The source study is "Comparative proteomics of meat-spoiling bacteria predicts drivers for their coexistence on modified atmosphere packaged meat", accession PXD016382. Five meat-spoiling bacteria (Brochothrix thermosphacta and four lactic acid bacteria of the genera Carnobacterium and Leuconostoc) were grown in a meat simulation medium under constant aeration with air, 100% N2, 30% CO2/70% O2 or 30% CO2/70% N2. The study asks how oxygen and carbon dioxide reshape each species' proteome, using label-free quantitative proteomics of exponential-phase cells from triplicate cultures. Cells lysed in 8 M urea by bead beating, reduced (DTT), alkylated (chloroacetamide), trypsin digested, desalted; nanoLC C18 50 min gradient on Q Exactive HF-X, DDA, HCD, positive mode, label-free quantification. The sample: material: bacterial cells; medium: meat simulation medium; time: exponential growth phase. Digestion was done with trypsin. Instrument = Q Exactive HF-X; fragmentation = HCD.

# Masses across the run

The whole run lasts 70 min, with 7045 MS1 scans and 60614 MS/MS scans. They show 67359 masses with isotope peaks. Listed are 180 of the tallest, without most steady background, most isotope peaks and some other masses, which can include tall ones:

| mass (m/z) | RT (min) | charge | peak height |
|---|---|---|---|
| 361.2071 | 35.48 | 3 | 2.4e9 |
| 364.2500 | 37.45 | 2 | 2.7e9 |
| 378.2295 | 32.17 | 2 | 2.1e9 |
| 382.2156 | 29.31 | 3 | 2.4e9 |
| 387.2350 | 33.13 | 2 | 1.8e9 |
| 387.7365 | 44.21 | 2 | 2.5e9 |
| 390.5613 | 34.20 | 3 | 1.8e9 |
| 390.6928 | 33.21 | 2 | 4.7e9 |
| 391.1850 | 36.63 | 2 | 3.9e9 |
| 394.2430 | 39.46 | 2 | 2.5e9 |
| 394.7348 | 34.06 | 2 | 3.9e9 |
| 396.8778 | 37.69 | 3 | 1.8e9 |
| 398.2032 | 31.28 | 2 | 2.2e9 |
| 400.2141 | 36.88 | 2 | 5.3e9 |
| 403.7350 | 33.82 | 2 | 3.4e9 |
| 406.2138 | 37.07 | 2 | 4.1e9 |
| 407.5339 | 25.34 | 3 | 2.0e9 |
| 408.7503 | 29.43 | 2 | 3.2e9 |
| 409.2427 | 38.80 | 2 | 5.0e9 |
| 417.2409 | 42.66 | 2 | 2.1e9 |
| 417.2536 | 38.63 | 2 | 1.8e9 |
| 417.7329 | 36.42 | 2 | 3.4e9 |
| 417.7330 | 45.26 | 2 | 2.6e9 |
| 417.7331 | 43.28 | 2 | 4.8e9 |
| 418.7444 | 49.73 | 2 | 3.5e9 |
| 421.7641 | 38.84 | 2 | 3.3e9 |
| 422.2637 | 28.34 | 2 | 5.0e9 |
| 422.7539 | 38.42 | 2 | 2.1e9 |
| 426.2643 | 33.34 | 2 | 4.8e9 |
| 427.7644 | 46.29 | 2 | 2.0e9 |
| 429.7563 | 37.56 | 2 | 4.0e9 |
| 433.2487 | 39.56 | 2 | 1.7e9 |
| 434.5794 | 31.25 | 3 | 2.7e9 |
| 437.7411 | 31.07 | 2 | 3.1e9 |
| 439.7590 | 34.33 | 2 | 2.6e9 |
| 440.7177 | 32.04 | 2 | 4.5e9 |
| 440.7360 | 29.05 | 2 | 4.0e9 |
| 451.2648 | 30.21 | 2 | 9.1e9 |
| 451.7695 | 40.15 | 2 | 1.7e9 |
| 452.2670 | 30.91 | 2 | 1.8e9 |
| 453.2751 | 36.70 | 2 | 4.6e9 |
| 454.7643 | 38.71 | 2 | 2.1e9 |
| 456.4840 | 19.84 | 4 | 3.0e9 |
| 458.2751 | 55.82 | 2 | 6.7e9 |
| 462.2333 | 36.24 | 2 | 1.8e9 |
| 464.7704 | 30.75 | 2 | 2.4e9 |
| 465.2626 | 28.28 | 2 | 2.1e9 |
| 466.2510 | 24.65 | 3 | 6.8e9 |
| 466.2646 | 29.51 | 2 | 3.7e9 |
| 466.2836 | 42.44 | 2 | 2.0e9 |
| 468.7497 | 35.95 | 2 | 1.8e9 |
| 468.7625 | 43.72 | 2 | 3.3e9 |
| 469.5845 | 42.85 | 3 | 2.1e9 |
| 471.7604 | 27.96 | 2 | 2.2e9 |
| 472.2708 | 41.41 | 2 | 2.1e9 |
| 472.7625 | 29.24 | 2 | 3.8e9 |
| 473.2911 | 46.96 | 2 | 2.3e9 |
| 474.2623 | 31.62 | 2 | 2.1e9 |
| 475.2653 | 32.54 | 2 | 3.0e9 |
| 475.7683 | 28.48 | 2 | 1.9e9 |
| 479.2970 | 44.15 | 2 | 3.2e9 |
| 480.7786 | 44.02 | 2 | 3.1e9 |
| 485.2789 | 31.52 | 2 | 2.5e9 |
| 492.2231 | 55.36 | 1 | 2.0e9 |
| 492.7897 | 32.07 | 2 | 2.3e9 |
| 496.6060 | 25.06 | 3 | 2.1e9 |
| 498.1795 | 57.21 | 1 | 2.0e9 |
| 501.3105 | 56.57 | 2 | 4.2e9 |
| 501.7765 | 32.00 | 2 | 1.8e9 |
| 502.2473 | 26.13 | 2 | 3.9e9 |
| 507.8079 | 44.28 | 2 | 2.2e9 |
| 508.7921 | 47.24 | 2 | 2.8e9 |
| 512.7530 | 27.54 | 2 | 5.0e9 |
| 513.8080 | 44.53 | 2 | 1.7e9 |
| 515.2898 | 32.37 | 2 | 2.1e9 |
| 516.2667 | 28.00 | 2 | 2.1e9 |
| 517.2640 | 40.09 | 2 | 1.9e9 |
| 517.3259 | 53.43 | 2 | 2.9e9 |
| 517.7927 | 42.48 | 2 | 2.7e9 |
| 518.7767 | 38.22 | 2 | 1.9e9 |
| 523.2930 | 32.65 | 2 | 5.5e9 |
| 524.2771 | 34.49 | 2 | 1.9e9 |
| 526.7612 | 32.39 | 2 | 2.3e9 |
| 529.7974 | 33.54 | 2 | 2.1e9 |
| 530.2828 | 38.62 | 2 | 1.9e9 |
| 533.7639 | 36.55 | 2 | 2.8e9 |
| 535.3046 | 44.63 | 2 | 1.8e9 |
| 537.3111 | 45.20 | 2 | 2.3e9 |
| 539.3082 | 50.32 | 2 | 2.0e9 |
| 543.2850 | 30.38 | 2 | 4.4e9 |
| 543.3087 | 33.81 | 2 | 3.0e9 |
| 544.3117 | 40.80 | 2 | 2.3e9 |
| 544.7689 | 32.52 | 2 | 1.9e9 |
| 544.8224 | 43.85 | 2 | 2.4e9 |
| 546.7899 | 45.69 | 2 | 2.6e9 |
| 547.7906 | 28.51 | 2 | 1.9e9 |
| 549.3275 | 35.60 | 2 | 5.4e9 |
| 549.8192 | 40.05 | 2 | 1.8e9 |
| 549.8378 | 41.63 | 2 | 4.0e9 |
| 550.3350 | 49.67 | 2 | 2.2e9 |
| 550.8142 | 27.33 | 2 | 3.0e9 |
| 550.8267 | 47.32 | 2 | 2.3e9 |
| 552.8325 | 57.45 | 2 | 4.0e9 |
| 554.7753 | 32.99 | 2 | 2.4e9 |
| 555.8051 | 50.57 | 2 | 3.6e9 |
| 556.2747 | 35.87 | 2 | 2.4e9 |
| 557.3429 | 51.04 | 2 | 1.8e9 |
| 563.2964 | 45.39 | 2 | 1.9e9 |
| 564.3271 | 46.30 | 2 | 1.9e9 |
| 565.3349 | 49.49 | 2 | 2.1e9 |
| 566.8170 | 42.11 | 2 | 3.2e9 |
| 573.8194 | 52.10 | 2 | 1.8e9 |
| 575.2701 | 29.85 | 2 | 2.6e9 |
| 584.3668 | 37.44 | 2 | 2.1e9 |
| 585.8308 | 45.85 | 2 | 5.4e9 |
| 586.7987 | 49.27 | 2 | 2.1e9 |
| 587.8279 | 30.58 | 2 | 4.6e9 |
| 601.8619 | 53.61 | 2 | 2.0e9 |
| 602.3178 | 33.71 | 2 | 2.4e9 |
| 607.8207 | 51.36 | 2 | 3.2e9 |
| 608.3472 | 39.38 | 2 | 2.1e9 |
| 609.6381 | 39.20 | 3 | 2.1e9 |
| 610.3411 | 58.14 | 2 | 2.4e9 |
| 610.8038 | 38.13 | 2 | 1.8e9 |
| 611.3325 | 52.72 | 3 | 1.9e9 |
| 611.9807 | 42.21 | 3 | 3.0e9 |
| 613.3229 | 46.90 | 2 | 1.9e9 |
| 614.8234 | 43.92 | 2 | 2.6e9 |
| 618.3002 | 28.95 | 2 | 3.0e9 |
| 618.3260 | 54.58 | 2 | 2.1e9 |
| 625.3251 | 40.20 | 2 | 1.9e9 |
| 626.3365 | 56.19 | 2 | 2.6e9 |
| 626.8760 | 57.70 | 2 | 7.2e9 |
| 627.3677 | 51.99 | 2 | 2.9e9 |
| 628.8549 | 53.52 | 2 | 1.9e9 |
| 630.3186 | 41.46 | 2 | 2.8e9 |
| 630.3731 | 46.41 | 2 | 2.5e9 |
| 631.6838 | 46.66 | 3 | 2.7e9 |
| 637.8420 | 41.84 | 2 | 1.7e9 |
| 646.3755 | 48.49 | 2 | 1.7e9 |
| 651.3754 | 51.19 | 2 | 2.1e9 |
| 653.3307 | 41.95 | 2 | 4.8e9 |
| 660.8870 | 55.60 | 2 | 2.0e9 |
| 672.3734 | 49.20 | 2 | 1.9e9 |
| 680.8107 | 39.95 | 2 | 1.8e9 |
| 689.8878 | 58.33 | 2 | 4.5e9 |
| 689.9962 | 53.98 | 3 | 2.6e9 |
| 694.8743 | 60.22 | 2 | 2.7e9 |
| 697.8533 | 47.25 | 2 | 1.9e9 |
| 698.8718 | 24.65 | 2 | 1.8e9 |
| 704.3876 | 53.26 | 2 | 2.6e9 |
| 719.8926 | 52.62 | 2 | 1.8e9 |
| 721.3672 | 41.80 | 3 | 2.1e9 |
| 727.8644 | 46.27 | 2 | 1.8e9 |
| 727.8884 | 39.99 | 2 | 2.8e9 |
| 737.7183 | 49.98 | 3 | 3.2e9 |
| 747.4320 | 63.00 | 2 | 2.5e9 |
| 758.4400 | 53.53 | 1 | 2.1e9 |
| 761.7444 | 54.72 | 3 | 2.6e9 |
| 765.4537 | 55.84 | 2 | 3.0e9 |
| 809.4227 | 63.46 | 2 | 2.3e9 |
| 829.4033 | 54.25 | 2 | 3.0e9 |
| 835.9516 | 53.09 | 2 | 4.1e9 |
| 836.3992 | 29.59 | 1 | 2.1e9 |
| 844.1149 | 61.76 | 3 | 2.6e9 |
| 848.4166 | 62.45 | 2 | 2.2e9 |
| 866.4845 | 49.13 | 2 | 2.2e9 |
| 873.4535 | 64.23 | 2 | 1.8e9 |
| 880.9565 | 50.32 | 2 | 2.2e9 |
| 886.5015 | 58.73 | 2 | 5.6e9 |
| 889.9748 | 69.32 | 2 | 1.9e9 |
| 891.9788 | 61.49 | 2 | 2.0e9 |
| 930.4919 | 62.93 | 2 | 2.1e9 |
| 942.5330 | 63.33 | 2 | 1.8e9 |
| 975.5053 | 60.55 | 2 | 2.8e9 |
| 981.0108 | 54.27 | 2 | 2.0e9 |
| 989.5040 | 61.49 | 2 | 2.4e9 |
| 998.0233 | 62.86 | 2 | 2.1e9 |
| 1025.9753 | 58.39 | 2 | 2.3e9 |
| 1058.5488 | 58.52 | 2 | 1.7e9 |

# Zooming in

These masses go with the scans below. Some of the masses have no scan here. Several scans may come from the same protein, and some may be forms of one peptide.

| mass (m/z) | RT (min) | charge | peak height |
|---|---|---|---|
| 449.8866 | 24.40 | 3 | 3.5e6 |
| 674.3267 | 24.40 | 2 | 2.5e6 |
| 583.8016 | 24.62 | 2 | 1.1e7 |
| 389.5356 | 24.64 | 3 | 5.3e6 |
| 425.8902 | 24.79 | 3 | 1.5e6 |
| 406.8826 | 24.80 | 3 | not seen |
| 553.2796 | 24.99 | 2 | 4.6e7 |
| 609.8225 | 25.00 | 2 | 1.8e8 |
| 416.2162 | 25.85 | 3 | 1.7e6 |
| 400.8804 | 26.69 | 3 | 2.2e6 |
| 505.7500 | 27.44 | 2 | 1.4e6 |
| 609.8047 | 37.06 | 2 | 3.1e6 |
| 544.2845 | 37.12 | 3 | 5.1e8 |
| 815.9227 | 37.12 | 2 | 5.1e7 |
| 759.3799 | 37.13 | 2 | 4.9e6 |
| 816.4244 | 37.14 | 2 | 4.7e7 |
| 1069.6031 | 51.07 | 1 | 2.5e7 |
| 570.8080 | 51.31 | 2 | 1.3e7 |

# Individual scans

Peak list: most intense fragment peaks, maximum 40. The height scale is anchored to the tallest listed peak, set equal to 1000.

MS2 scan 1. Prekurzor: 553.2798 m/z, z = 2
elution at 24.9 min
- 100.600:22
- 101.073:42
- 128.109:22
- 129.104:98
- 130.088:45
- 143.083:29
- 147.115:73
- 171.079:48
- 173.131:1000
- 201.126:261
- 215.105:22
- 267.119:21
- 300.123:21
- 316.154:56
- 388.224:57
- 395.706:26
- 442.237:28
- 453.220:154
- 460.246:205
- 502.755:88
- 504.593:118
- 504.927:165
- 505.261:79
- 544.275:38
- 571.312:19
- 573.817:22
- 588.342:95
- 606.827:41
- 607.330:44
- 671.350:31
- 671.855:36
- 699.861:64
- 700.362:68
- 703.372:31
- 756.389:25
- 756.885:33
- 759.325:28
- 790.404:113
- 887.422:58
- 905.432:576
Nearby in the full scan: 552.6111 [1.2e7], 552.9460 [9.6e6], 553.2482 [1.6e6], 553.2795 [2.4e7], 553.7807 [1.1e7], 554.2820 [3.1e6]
Peaks accounted for: 147.12 y1 +K | 460.25 y4 +PSE | 588.34 y5 +K | 703.37 y6 +D | 790.40 y7 +S | 395.71 y7++ | 905.43 y8 +D | 453.22 y8++ | 502.76 y9++ +V | 201.13 b2 +TV | 316.15 b3 +D | 129.10 y1-H2O | 130.09 y1-NH3 | 442.24 y4-H2O | 571.31 y5-NH3 | 887.42 y8-H2O | 173.13 a2 | 544.28 parent-H2O++ | 215.11 internal VD
Peptide matches:
#1 TVDSDKPSEK 99%
Protein: Preprotein translocase subunit YajC (yajC, A0A9Q3SY76)

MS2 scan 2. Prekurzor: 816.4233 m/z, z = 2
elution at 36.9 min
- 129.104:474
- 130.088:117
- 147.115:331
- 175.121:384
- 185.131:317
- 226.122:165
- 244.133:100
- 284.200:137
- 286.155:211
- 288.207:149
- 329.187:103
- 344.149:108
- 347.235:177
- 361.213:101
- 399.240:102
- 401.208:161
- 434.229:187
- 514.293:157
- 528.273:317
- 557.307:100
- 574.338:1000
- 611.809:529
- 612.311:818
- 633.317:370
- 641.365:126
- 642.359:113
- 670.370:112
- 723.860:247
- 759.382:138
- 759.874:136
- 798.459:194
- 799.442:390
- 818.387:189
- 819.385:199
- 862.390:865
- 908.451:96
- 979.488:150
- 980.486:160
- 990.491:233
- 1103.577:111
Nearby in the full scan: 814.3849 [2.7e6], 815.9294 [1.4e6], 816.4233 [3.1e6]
Peaks accounted for: 147.12 y1 +K | 434.23 y4 +SAE | 862.39 y8 | 990.49 y9 +K | 1103.58 y10 +L | 723.86 y13++ +VED | 759.38 y14++ +A | 185.13 b2 +IA | 284.20 b3 +V | 528.27 b5 +ED | 641.37 b6 +L | 129.10 y1-H2O | 130.09 y1-NH3 | 329.19 y3-H2O | 344.15 internal VED
Peptide matches:
#1 IAVEDLKPSEDSAEK as its M+1 isotope 99%
Protein: Preprotein translocase subunit YajC (yajC, A0A9Q3SY76)

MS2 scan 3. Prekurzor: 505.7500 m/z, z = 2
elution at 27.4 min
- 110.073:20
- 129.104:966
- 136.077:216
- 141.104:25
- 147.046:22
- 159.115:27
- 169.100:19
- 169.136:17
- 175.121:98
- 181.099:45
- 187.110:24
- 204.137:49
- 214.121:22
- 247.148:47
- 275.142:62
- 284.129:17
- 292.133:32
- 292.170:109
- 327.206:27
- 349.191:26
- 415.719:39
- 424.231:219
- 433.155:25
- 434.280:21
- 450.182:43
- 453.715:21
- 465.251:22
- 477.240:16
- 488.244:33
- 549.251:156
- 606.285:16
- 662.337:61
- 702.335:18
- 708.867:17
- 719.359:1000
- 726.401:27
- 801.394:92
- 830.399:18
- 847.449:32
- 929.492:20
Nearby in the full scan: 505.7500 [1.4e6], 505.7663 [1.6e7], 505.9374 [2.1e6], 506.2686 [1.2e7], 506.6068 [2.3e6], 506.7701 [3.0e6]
Peaks accounted for: no assignments
Peptide matches: no confident match

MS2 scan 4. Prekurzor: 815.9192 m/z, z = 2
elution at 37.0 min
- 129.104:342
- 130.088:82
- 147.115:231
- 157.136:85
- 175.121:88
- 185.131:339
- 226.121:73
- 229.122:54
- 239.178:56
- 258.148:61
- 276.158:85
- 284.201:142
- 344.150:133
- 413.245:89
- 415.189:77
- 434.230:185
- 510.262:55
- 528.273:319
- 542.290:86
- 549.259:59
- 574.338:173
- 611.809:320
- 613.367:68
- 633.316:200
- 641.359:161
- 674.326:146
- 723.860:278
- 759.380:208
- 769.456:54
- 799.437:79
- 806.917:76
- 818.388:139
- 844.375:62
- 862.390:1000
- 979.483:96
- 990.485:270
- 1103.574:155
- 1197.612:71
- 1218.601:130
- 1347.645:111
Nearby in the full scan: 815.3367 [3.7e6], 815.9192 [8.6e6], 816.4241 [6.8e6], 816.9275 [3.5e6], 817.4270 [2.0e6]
Peaks accounted for: 147.12 y1 +K | 276.16 y2 +E | 434.23 y4 +SA | 549.26 y5 +D | 862.39 y8 +PSE | 990.49 y9 +K | 1103.57 y10 +L | 1218.60 y11 +D | 1347.65 y12 +E | 674.33 y12++ | 723.86 y13++ +V | 759.38 y14++ +A | 185.13 b2 +IA | 284.20 b3 +V | 413.25 b4 +E | 528.27 b5 +D | 641.36 b6 +L | 769.46 b7 +K | 1197.61 b11 | 129.10 y1-H2O | 130.09 y1-NH3 | 258.15 y2-H2O | 844.38 y8-H2O | 510.26 b5-H2O | 157.14 a2 | 613.37 a6 | 806.92 parent-H2O++ | 229.12 internal VE | 344.15 internal VED | 415.19 internal AVED
Peptide matches:
#1 IAVEDLKPSEDSAEK 90%
Protein: Preprotein translocase subunit YajC (yajC, A0A9Q3SY76)

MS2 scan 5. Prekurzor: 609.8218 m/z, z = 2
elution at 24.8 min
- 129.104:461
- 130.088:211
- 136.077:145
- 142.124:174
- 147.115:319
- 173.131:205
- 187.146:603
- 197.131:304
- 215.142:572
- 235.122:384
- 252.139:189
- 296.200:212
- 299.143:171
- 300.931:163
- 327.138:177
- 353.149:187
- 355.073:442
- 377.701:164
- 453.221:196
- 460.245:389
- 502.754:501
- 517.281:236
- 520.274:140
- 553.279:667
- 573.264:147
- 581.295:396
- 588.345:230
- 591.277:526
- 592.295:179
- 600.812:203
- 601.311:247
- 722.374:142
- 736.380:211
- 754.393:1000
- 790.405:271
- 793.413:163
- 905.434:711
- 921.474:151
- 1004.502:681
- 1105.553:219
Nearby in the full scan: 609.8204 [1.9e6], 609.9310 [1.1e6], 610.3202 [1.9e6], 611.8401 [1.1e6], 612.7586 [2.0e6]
Relative to scan 1, this peptide measures about 113.08 Da heavier. The two peak together, so the shorter may have broken off the longer in the ion source. The peaks in common include that scan's y1, y4, y5, y7, y8, y8++ and y9++.
Peaks accounted for: 147.12 y1 +K | 460.25 y4 +PSE | 588.35 y5 +K | 790.41 y7 +SD | 905.43 y8 +D | 453.22 y8++ | 1004.50 y9 +V | 502.75 y9++ | 1105.55 y10 +T | 553.28 y10++ | 215.14 b2 +IT | 129.10 y1-H2O | 130.09 y1-NH3 | 197.13 b2-H2O | 296.20 b3-H2O | 187.15 a2 | 600.81 parent-H2O++ | 601.31 parent-NH3++
Peptide matches:
#1 ITVDSDKPSEK 99%
Protein: Preprotein translocase subunit YajC (yajC, A0A9Q3SY76)

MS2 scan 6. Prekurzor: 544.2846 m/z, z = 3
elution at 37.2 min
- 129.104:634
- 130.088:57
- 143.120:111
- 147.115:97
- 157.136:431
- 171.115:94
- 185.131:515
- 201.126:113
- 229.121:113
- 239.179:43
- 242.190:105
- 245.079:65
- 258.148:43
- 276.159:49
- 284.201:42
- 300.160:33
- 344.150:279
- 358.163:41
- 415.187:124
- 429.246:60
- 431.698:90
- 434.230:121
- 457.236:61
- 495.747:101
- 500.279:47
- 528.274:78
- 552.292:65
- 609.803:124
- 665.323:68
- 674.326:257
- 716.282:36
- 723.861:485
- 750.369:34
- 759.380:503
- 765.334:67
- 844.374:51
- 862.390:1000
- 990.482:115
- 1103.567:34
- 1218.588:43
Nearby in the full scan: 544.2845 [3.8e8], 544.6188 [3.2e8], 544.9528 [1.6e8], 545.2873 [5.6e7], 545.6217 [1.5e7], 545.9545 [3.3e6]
The same neutral mass as scan 4, at another charge and at about the same time. The peaks in common include that scan's y2, y4, y8, y9, y10, y12++, y13++ and y14++.
Peaks accounted for: 147.12 y1 +K | 276.16 y2 +E | 434.23 y4 +SA | 765.33 y7 +SED | 862.39 y8 +P | 431.70 y8++ | 990.48 y9 +K | 495.75 y9++ | 1103.57 y10 +L | 552.29 y10++ | 609.80 y11++ +D | 674.33 y12++ +E | 723.86 y13++ +V | 759.38 y14++ +A | 185.13 b2 +IA | 284.20 b3 +V | 528.27 b5 +ED | 129.10 y1-H2O | 130.09 y1-NH3 | 258.15 y2-H2O | 844.37 y8-H2O | 665.32 y12-H2O++ | 750.37 y14-H2O++ | 157.14 a2 | 500.28 a5 | 143.12 internal AV-CO | 171.12 internal AV | 201.13 internal VE-CO | 229.12 internal VE | 242.19 internal LK | 245.08 internal ED | 300.16 internal AVE | 344.15 internal VED | 358.16 internal EDL | 415.19 internal AVED | 457.24 internal VEDL
Peptide matches:
#1 IAVEDLKPSEDSAEK 99%
Protein: Preprotein translocase subunit YajC (yajC, A0A9Q3SY76)

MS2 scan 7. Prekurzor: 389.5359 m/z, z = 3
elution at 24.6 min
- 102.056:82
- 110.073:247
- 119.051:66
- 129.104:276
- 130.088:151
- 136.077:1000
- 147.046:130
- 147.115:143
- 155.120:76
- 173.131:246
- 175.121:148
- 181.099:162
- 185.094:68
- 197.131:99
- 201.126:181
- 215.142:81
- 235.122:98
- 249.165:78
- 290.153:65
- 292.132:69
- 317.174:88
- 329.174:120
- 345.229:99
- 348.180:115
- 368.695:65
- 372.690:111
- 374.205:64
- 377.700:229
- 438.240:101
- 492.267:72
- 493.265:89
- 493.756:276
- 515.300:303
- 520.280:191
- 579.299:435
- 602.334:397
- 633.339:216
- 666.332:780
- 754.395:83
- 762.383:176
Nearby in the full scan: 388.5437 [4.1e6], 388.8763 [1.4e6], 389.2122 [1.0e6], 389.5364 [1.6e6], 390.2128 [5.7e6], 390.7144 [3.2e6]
Peaks accounted for: 175.12 y1 +R | 633.34 y5 | 317.17 y5++ | 762.38 y6 +E | 438.24 y7++ +I | 292.13 b2 +YQ | 372.69 y6-H2O++ | 493.27 y8-H2O++ | 493.76 y8-NH3++ | 102.06 imm(E) | 136.08 imm(Y)
Peptide matches:
#1 YQIESENKR 99%
Protein: Predicted phosphoesterase or phosphohydrolase (C122C_0439, A0ABP2B4C1)
Looks chimeric with: ISSM(+15.99)VAR (2+, m/z 390.21): 201.13 b2 | 345.23 y3 | 492.27 y4 | 579.30 y5 | 666.33 y6

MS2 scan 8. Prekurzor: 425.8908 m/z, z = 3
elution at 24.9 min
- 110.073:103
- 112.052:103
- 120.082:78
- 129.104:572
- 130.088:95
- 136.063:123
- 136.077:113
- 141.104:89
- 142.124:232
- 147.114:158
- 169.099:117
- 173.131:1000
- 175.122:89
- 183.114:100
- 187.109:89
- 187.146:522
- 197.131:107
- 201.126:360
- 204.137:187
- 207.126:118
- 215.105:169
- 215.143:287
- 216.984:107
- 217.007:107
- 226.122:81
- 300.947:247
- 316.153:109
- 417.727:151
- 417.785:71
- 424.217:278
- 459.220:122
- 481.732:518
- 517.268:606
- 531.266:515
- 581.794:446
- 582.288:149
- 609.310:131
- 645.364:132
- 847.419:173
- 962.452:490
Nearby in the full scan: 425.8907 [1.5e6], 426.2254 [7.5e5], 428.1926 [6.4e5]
Compared with scan 5, this peptide measures about 57.02 Da heavier. Shared peaks include that scan's b2 and y1. Moved by the same mass, divided by the ion's charge: scan 5's y4 to 517.27, y5 to 645.36, y7 to 847.42, y8 to 962.45, y8++ to 481.73.
Peaks accounted for: 147.11 y1 +K | 517.27 y4 +PSE(+57.02) | 645.36 y5 +K | 847.42 y7 +SD | 424.22 y7++ | 962.45 y8 +D | 481.73 y8++ | 531.27 y9++ +V | 581.79 y10++ +T | 215.14 b2 +IT | 129.10 y1-H2O | 130.09 y1-NH3 | 316.15 y2-NH3 | 197.13 b2-H2O | 187.15 a2 | 173.13 internal TV-CO | 183.11 internal TV-H2O | 187.11 internal VD-CO | 201.13 internal TV | 215.11 internal VD
Peptide matches:
#1 ITVDSDKPSE(+57.02)K 70%
Protein: Preprotein translocase subunit YajC (yajC, A0A9Q3SY76), if the peptide is right

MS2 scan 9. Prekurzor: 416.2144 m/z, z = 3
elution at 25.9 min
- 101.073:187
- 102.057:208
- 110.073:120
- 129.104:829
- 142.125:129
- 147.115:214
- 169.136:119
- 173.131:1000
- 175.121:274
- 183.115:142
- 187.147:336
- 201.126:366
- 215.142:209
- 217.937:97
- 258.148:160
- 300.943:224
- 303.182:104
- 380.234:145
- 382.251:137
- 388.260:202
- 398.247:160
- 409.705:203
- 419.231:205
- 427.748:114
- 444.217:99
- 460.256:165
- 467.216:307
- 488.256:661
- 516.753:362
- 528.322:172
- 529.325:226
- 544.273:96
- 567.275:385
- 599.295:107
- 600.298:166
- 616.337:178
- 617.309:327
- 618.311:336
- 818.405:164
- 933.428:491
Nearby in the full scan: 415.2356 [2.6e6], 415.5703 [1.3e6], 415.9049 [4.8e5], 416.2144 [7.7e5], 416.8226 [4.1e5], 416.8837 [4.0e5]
Peaks accounted for: 147.12 y1 +K | 616.34 y5 | 818.41 y7 +SD | 409.71 y7++ | 933.43 y8 +D | 467.22 y8++ | 516.75 y9++ +V | 567.28 y10++ +T | 215.14 b2 +IT | 129.10 y1-H2O | 258.15 y2-H2O | 187.15 a2 | 102.06 imm(E)
Peptide matches:
#1 ITVDSDKPS(+27.99)EK 45%
#2 ITVDS(+27.99)DKPSEK 45%
The peaks do not settle the modification site.
Protein: Preprotein translocase subunit YajC (yajC, A0A9Q3SY76)

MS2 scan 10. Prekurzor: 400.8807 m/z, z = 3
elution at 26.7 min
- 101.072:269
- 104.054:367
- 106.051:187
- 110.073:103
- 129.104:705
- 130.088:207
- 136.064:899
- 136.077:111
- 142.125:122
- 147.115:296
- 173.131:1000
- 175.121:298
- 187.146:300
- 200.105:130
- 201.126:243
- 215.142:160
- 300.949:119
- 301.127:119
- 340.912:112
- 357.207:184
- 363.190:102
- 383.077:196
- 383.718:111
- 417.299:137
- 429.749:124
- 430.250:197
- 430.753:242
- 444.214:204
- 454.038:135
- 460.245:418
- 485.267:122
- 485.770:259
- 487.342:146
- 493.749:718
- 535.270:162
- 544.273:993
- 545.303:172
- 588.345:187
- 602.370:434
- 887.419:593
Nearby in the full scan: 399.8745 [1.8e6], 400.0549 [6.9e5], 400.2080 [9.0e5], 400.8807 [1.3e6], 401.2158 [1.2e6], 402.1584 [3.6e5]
Peaks accounted for: 147.12 y1 +K | 363.19 y3 +SE | 460.25 y4 +P | 588.35 y5 +K | 887.42 y8 +D(-18.01)SD | 444.21 y8++ | 493.75 y9++ +V | 544.27 y10++ +T | 215.14 b2 +IT | 129.10 y1-H2O | 130.09 y1-NH3 | 535.27 y10-H2O++ | 187.15 a2
Peptide matches:
#1 ITVD(-18.01)SDKPSEK 35%
#2 ITVDSD(-18.01)KPSEK 35%
#3 ITVDS(-18.01)DKPSEK 20%
The peaks do not settle the modification site.
Protein: Preprotein translocase subunit YajC (yajC, A0A9Q3SY76)

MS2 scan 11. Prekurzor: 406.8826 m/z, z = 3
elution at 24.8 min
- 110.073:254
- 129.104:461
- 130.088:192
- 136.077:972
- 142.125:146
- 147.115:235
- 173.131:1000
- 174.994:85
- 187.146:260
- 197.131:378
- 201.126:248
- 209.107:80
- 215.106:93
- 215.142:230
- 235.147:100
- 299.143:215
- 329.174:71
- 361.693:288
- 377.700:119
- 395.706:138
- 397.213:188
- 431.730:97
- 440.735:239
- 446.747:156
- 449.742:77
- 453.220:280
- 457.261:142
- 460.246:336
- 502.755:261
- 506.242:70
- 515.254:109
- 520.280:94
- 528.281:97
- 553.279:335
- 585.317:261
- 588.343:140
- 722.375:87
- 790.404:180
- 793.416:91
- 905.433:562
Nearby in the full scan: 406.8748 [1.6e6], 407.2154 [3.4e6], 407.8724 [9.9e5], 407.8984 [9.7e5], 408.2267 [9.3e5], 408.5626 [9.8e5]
Same neutral mass as scan 5, in a different charge state and at about the same time. The peaks in common include scan 5's y1, y4, y5, y7, y8, y8++, y9++ and y10++.
Peaks accounted for: 147.12 y1 +K | 460.25 y4 +PSE | 588.34 y5 +K | 790.40 y7 +SD | 395.71 y7++ | 905.43 y8 +D | 453.22 y8++ | 502.76 y9++ +V | 553.28 y10++ +T | 215.14 b2 +IT | 129.10 y1-H2O | 130.09 y1-NH3 | 197.13 b2-H2O | 187.15 a2
Peptide matches:
#1 ITVDSDKPSEK 99%
Protein: Preprotein translocase subunit YajC (yajC, A0A9Q3SY76)
Looks chimeric with: YYVAHQANPR (3+, m/z 406.88): 457.26 y4 | 585.32 y5 | 722.38 y6 | 793.42 y7

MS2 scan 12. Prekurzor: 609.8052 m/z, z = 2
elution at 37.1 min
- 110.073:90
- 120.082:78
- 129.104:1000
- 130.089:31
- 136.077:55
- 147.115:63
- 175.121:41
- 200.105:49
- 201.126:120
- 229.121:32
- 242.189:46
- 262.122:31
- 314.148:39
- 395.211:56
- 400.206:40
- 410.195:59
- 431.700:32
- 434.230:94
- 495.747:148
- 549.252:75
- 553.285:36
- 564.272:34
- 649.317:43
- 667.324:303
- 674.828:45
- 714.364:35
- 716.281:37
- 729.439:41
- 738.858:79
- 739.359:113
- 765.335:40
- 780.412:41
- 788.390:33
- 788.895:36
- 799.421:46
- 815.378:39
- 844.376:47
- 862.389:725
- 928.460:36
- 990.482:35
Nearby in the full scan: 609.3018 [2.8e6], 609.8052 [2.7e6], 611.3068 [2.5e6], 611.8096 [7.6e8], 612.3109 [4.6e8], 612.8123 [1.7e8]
Compared with scan 4, the neutral mass is about 412.23 Da lighter. Recurring here: scan 4's y1, y4, y8 and y9.
Peaks accounted for: 147.12 y1 +K | 434.23 y4 +SAE | 765.34 y7 +SED | 862.39 y8 +P | 431.70 y8++ | 990.48 y9 +K | 495.75 y9++ | 229.12 b2 +DL | 129.10 y1-H2O | 130.09 y1-NH3 | 844.38 y8-H2O | 201.13 a2
Peptide matches:
#1 DLKPSEDSAEK 99%
Protein: Preprotein translocase subunit YajC (yajC, A0A9Q3SY76)

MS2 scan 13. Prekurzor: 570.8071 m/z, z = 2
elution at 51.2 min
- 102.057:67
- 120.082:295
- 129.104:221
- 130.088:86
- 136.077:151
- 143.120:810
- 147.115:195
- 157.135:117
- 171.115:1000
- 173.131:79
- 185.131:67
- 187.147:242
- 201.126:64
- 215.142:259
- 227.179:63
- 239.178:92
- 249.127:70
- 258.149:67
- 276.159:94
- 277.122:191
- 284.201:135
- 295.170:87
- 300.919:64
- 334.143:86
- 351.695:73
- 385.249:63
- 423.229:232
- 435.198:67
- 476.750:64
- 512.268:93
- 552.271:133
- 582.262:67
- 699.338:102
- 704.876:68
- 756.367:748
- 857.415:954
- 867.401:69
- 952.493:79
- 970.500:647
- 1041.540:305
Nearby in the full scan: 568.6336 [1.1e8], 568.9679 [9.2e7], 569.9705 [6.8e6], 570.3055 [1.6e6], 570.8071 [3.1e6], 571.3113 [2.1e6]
Peaks accounted for: 147.12 y1 +K | 276.16 y2 +E | 423.23 y3 +F | 552.27 y4 +E | 699.34 y5 +F | 756.37 y6 +G | 857.42 y7 +T | 970.50 y8 +L | 1041.54 y9 +A | 171.12 b2 +VA | 284.20 b3 +L | 385.25 b4 +T | 129.10 y1-H2O | 130.09 y1-NH3 | 258.15 y2-H2O | 952.49 y8-H2O | 476.75 y8-H2O++ | 512.27 y9-H2O++ | 143.12 a2 | 157.14 internal AL-CO | 185.13 internal AL | 187.15 internal LT-CO | 215.14 internal LT | 249.13 internal FE-CO | 277.12 internal FE | 334.14 internal GFE | 102.06 imm(E) | 120.08 imm(F)
Peptide matches:
#1 VALTGFEFEK 99%
Protein: Predicted phosphoesterase or phosphohydrolase (C122C_0439, A0ABP2B4C1)

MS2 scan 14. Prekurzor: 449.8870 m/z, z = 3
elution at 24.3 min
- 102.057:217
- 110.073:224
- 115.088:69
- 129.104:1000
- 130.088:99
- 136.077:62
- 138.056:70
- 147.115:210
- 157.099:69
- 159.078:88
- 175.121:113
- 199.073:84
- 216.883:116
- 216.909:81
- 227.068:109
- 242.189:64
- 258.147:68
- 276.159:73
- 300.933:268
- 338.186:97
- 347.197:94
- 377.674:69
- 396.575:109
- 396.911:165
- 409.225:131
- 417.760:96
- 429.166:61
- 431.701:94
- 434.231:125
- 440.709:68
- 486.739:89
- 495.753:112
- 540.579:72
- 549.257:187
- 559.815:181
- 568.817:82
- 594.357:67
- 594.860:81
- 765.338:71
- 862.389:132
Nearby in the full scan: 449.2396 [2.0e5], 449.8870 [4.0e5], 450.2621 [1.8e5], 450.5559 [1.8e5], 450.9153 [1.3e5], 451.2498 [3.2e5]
Relative to scan 12, this peptide measures about 129.04 Da heavier. Shared peaks include scan 12's y1, y4, y7, y8 and y8++.
Peaks accounted for: 147.12 y1 +K | 276.16 y2 +E | 347.20 y3 +A | 434.23 y4 +S | 549.26 y5 +D | 765.34 y7 +SE | 862.39 y8 +P | 431.70 y8++ | 129.10 y1-H2O | 130.09 y1-NH3 | 258.15 y2-H2O | 486.74 y9-H2O++ | 227.07 b2-H2O | 102.06 a1 | 429.17 internal PSED
Peptide matches:
#1 EDLKPSEDSAEK 99%
Protein: Preprotein translocase subunit YajC (yajC, A0A9Q3SY76)

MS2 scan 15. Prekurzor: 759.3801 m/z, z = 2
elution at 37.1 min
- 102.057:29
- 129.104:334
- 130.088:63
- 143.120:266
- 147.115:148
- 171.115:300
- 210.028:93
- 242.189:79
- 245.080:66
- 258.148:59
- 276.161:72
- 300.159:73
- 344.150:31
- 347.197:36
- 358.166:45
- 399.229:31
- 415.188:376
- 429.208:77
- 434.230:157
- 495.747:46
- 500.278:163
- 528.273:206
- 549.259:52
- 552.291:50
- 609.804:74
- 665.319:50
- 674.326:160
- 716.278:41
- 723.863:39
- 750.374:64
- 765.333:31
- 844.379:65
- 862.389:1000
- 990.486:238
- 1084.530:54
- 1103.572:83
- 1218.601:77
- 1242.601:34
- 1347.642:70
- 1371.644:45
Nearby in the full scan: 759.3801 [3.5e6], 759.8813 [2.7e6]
Against scan 4, this peptide measures about 113.08 Da lighter. The two peak together, so the shorter may have broken off the longer in the ion source. The peaks in common include that scan's y5, y8, y9, y10, y11, y12, y12++ and y13++. Moved by the same mass: that scan's b4 to 300.16 (b3 here), b5 to 415.19 (b4 here), b6 to 528.27 (b5 here), b11 to 1084.53 (b10 here).
Peaks accounted for: 147.12 y1 +K | 276.16 y2 +E | 347.20 y3 +A | 434.23 y4 +S | 549.26 y5 +D | 765.33 y7 +SE | 862.39 y8 +P | 990.49 y9 +K | 495.75 y9++ | 1103.57 y10 +L | 552.29 y10++ | 1218.60 y11 +D | 609.80 y11++ | 1347.64 y12 +E | 674.33 y12++ | 723.86 y13++ +V | 171.12 b2 +AV | 300.16 b3 +E | 415.19 b4 +D | 528.27 b5 +L | 1084.53 b10 | 1242.60 b12 +SA | 1371.64 b13 +E | 129.10 y1-H2O | 130.09 y1-NH3 | 258.15 y2-H2O | 844.38 y8-H2O | 665.32 y12-H2O++ | 143.12 a2 | 500.28 a5 | 750.37 parent-H2O++ | 242.19 internal LK | 245.08 internal ED | 344.15 internal VED | 358.17 internal EDL | 102.06 imm(E)
Peptide matches:
#1 AVEDLKPSEDSAEK 99%
Protein: Preprotein translocase subunit YajC (yajC, A0A9Q3SY76)

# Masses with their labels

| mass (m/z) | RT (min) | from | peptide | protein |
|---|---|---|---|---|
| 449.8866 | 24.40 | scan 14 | EDLKPSEDSAEK | yajC |
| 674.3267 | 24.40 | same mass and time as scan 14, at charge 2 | EDLKPSEDSAEK | yajC |
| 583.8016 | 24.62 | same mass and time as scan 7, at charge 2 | YQIESENKR | Predicted phosphoesterase or phosphohydrolase (A0ABP2B4C1) |
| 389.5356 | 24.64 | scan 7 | YQIESENKR | Predicted phosphoesterase or phosphohydrolase (A0ABP2B4C1) |
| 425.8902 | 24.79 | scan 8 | ITVDSDKPSE(+57.02)K (uncertain) | yajC, if the peptide is right |
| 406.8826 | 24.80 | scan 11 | ITVDSDKPSEK | yajC |
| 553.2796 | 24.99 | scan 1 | TVDSDKPSEK | yajC |
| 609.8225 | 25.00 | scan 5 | ITVDSDKPSEK | yajC |
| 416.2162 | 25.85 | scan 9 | ITVDSDKPS(+27.99)EK (site uncertain) | yajC |
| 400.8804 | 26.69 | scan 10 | ITVD(-18.01)SDKPSEK (site uncertain) | yajC |
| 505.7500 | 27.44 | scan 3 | no label | - |
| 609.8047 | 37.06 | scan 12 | DLKPSEDSAEK | yajC |
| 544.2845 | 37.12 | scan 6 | IAVEDLKPSEDSAEK | yajC |
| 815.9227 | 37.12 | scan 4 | IAVEDLKPSEDSAEK | yajC |
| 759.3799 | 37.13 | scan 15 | AVEDLKPSEDSAEK | yajC |
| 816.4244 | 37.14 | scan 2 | IAVEDLKPSEDSAEK as its M+1 isotope | yajC |
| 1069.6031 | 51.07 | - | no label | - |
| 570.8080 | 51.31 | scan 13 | VALTGFEFEK | Predicted phosphoesterase or phosphohydrolase (A0ABP2B4C1) |

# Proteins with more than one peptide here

- Scans 1, 2, 4, 5, 6, 9, 10, 11, 12, 14 and 15: 6 peptides of Preprotein translocase subunit YajC (yajC, A0A9Q3SY76). These scans cover residues 93-118 of its 118 residues. Scan 8 may belong here too.
- Scans 7 and 13: 2 peptides of Predicted phosphoesterase or phosphohydrolase (C122C_0439, A0ABP2B4C1). These scans cover residues 192-200 and 264-273 of its 286 residues.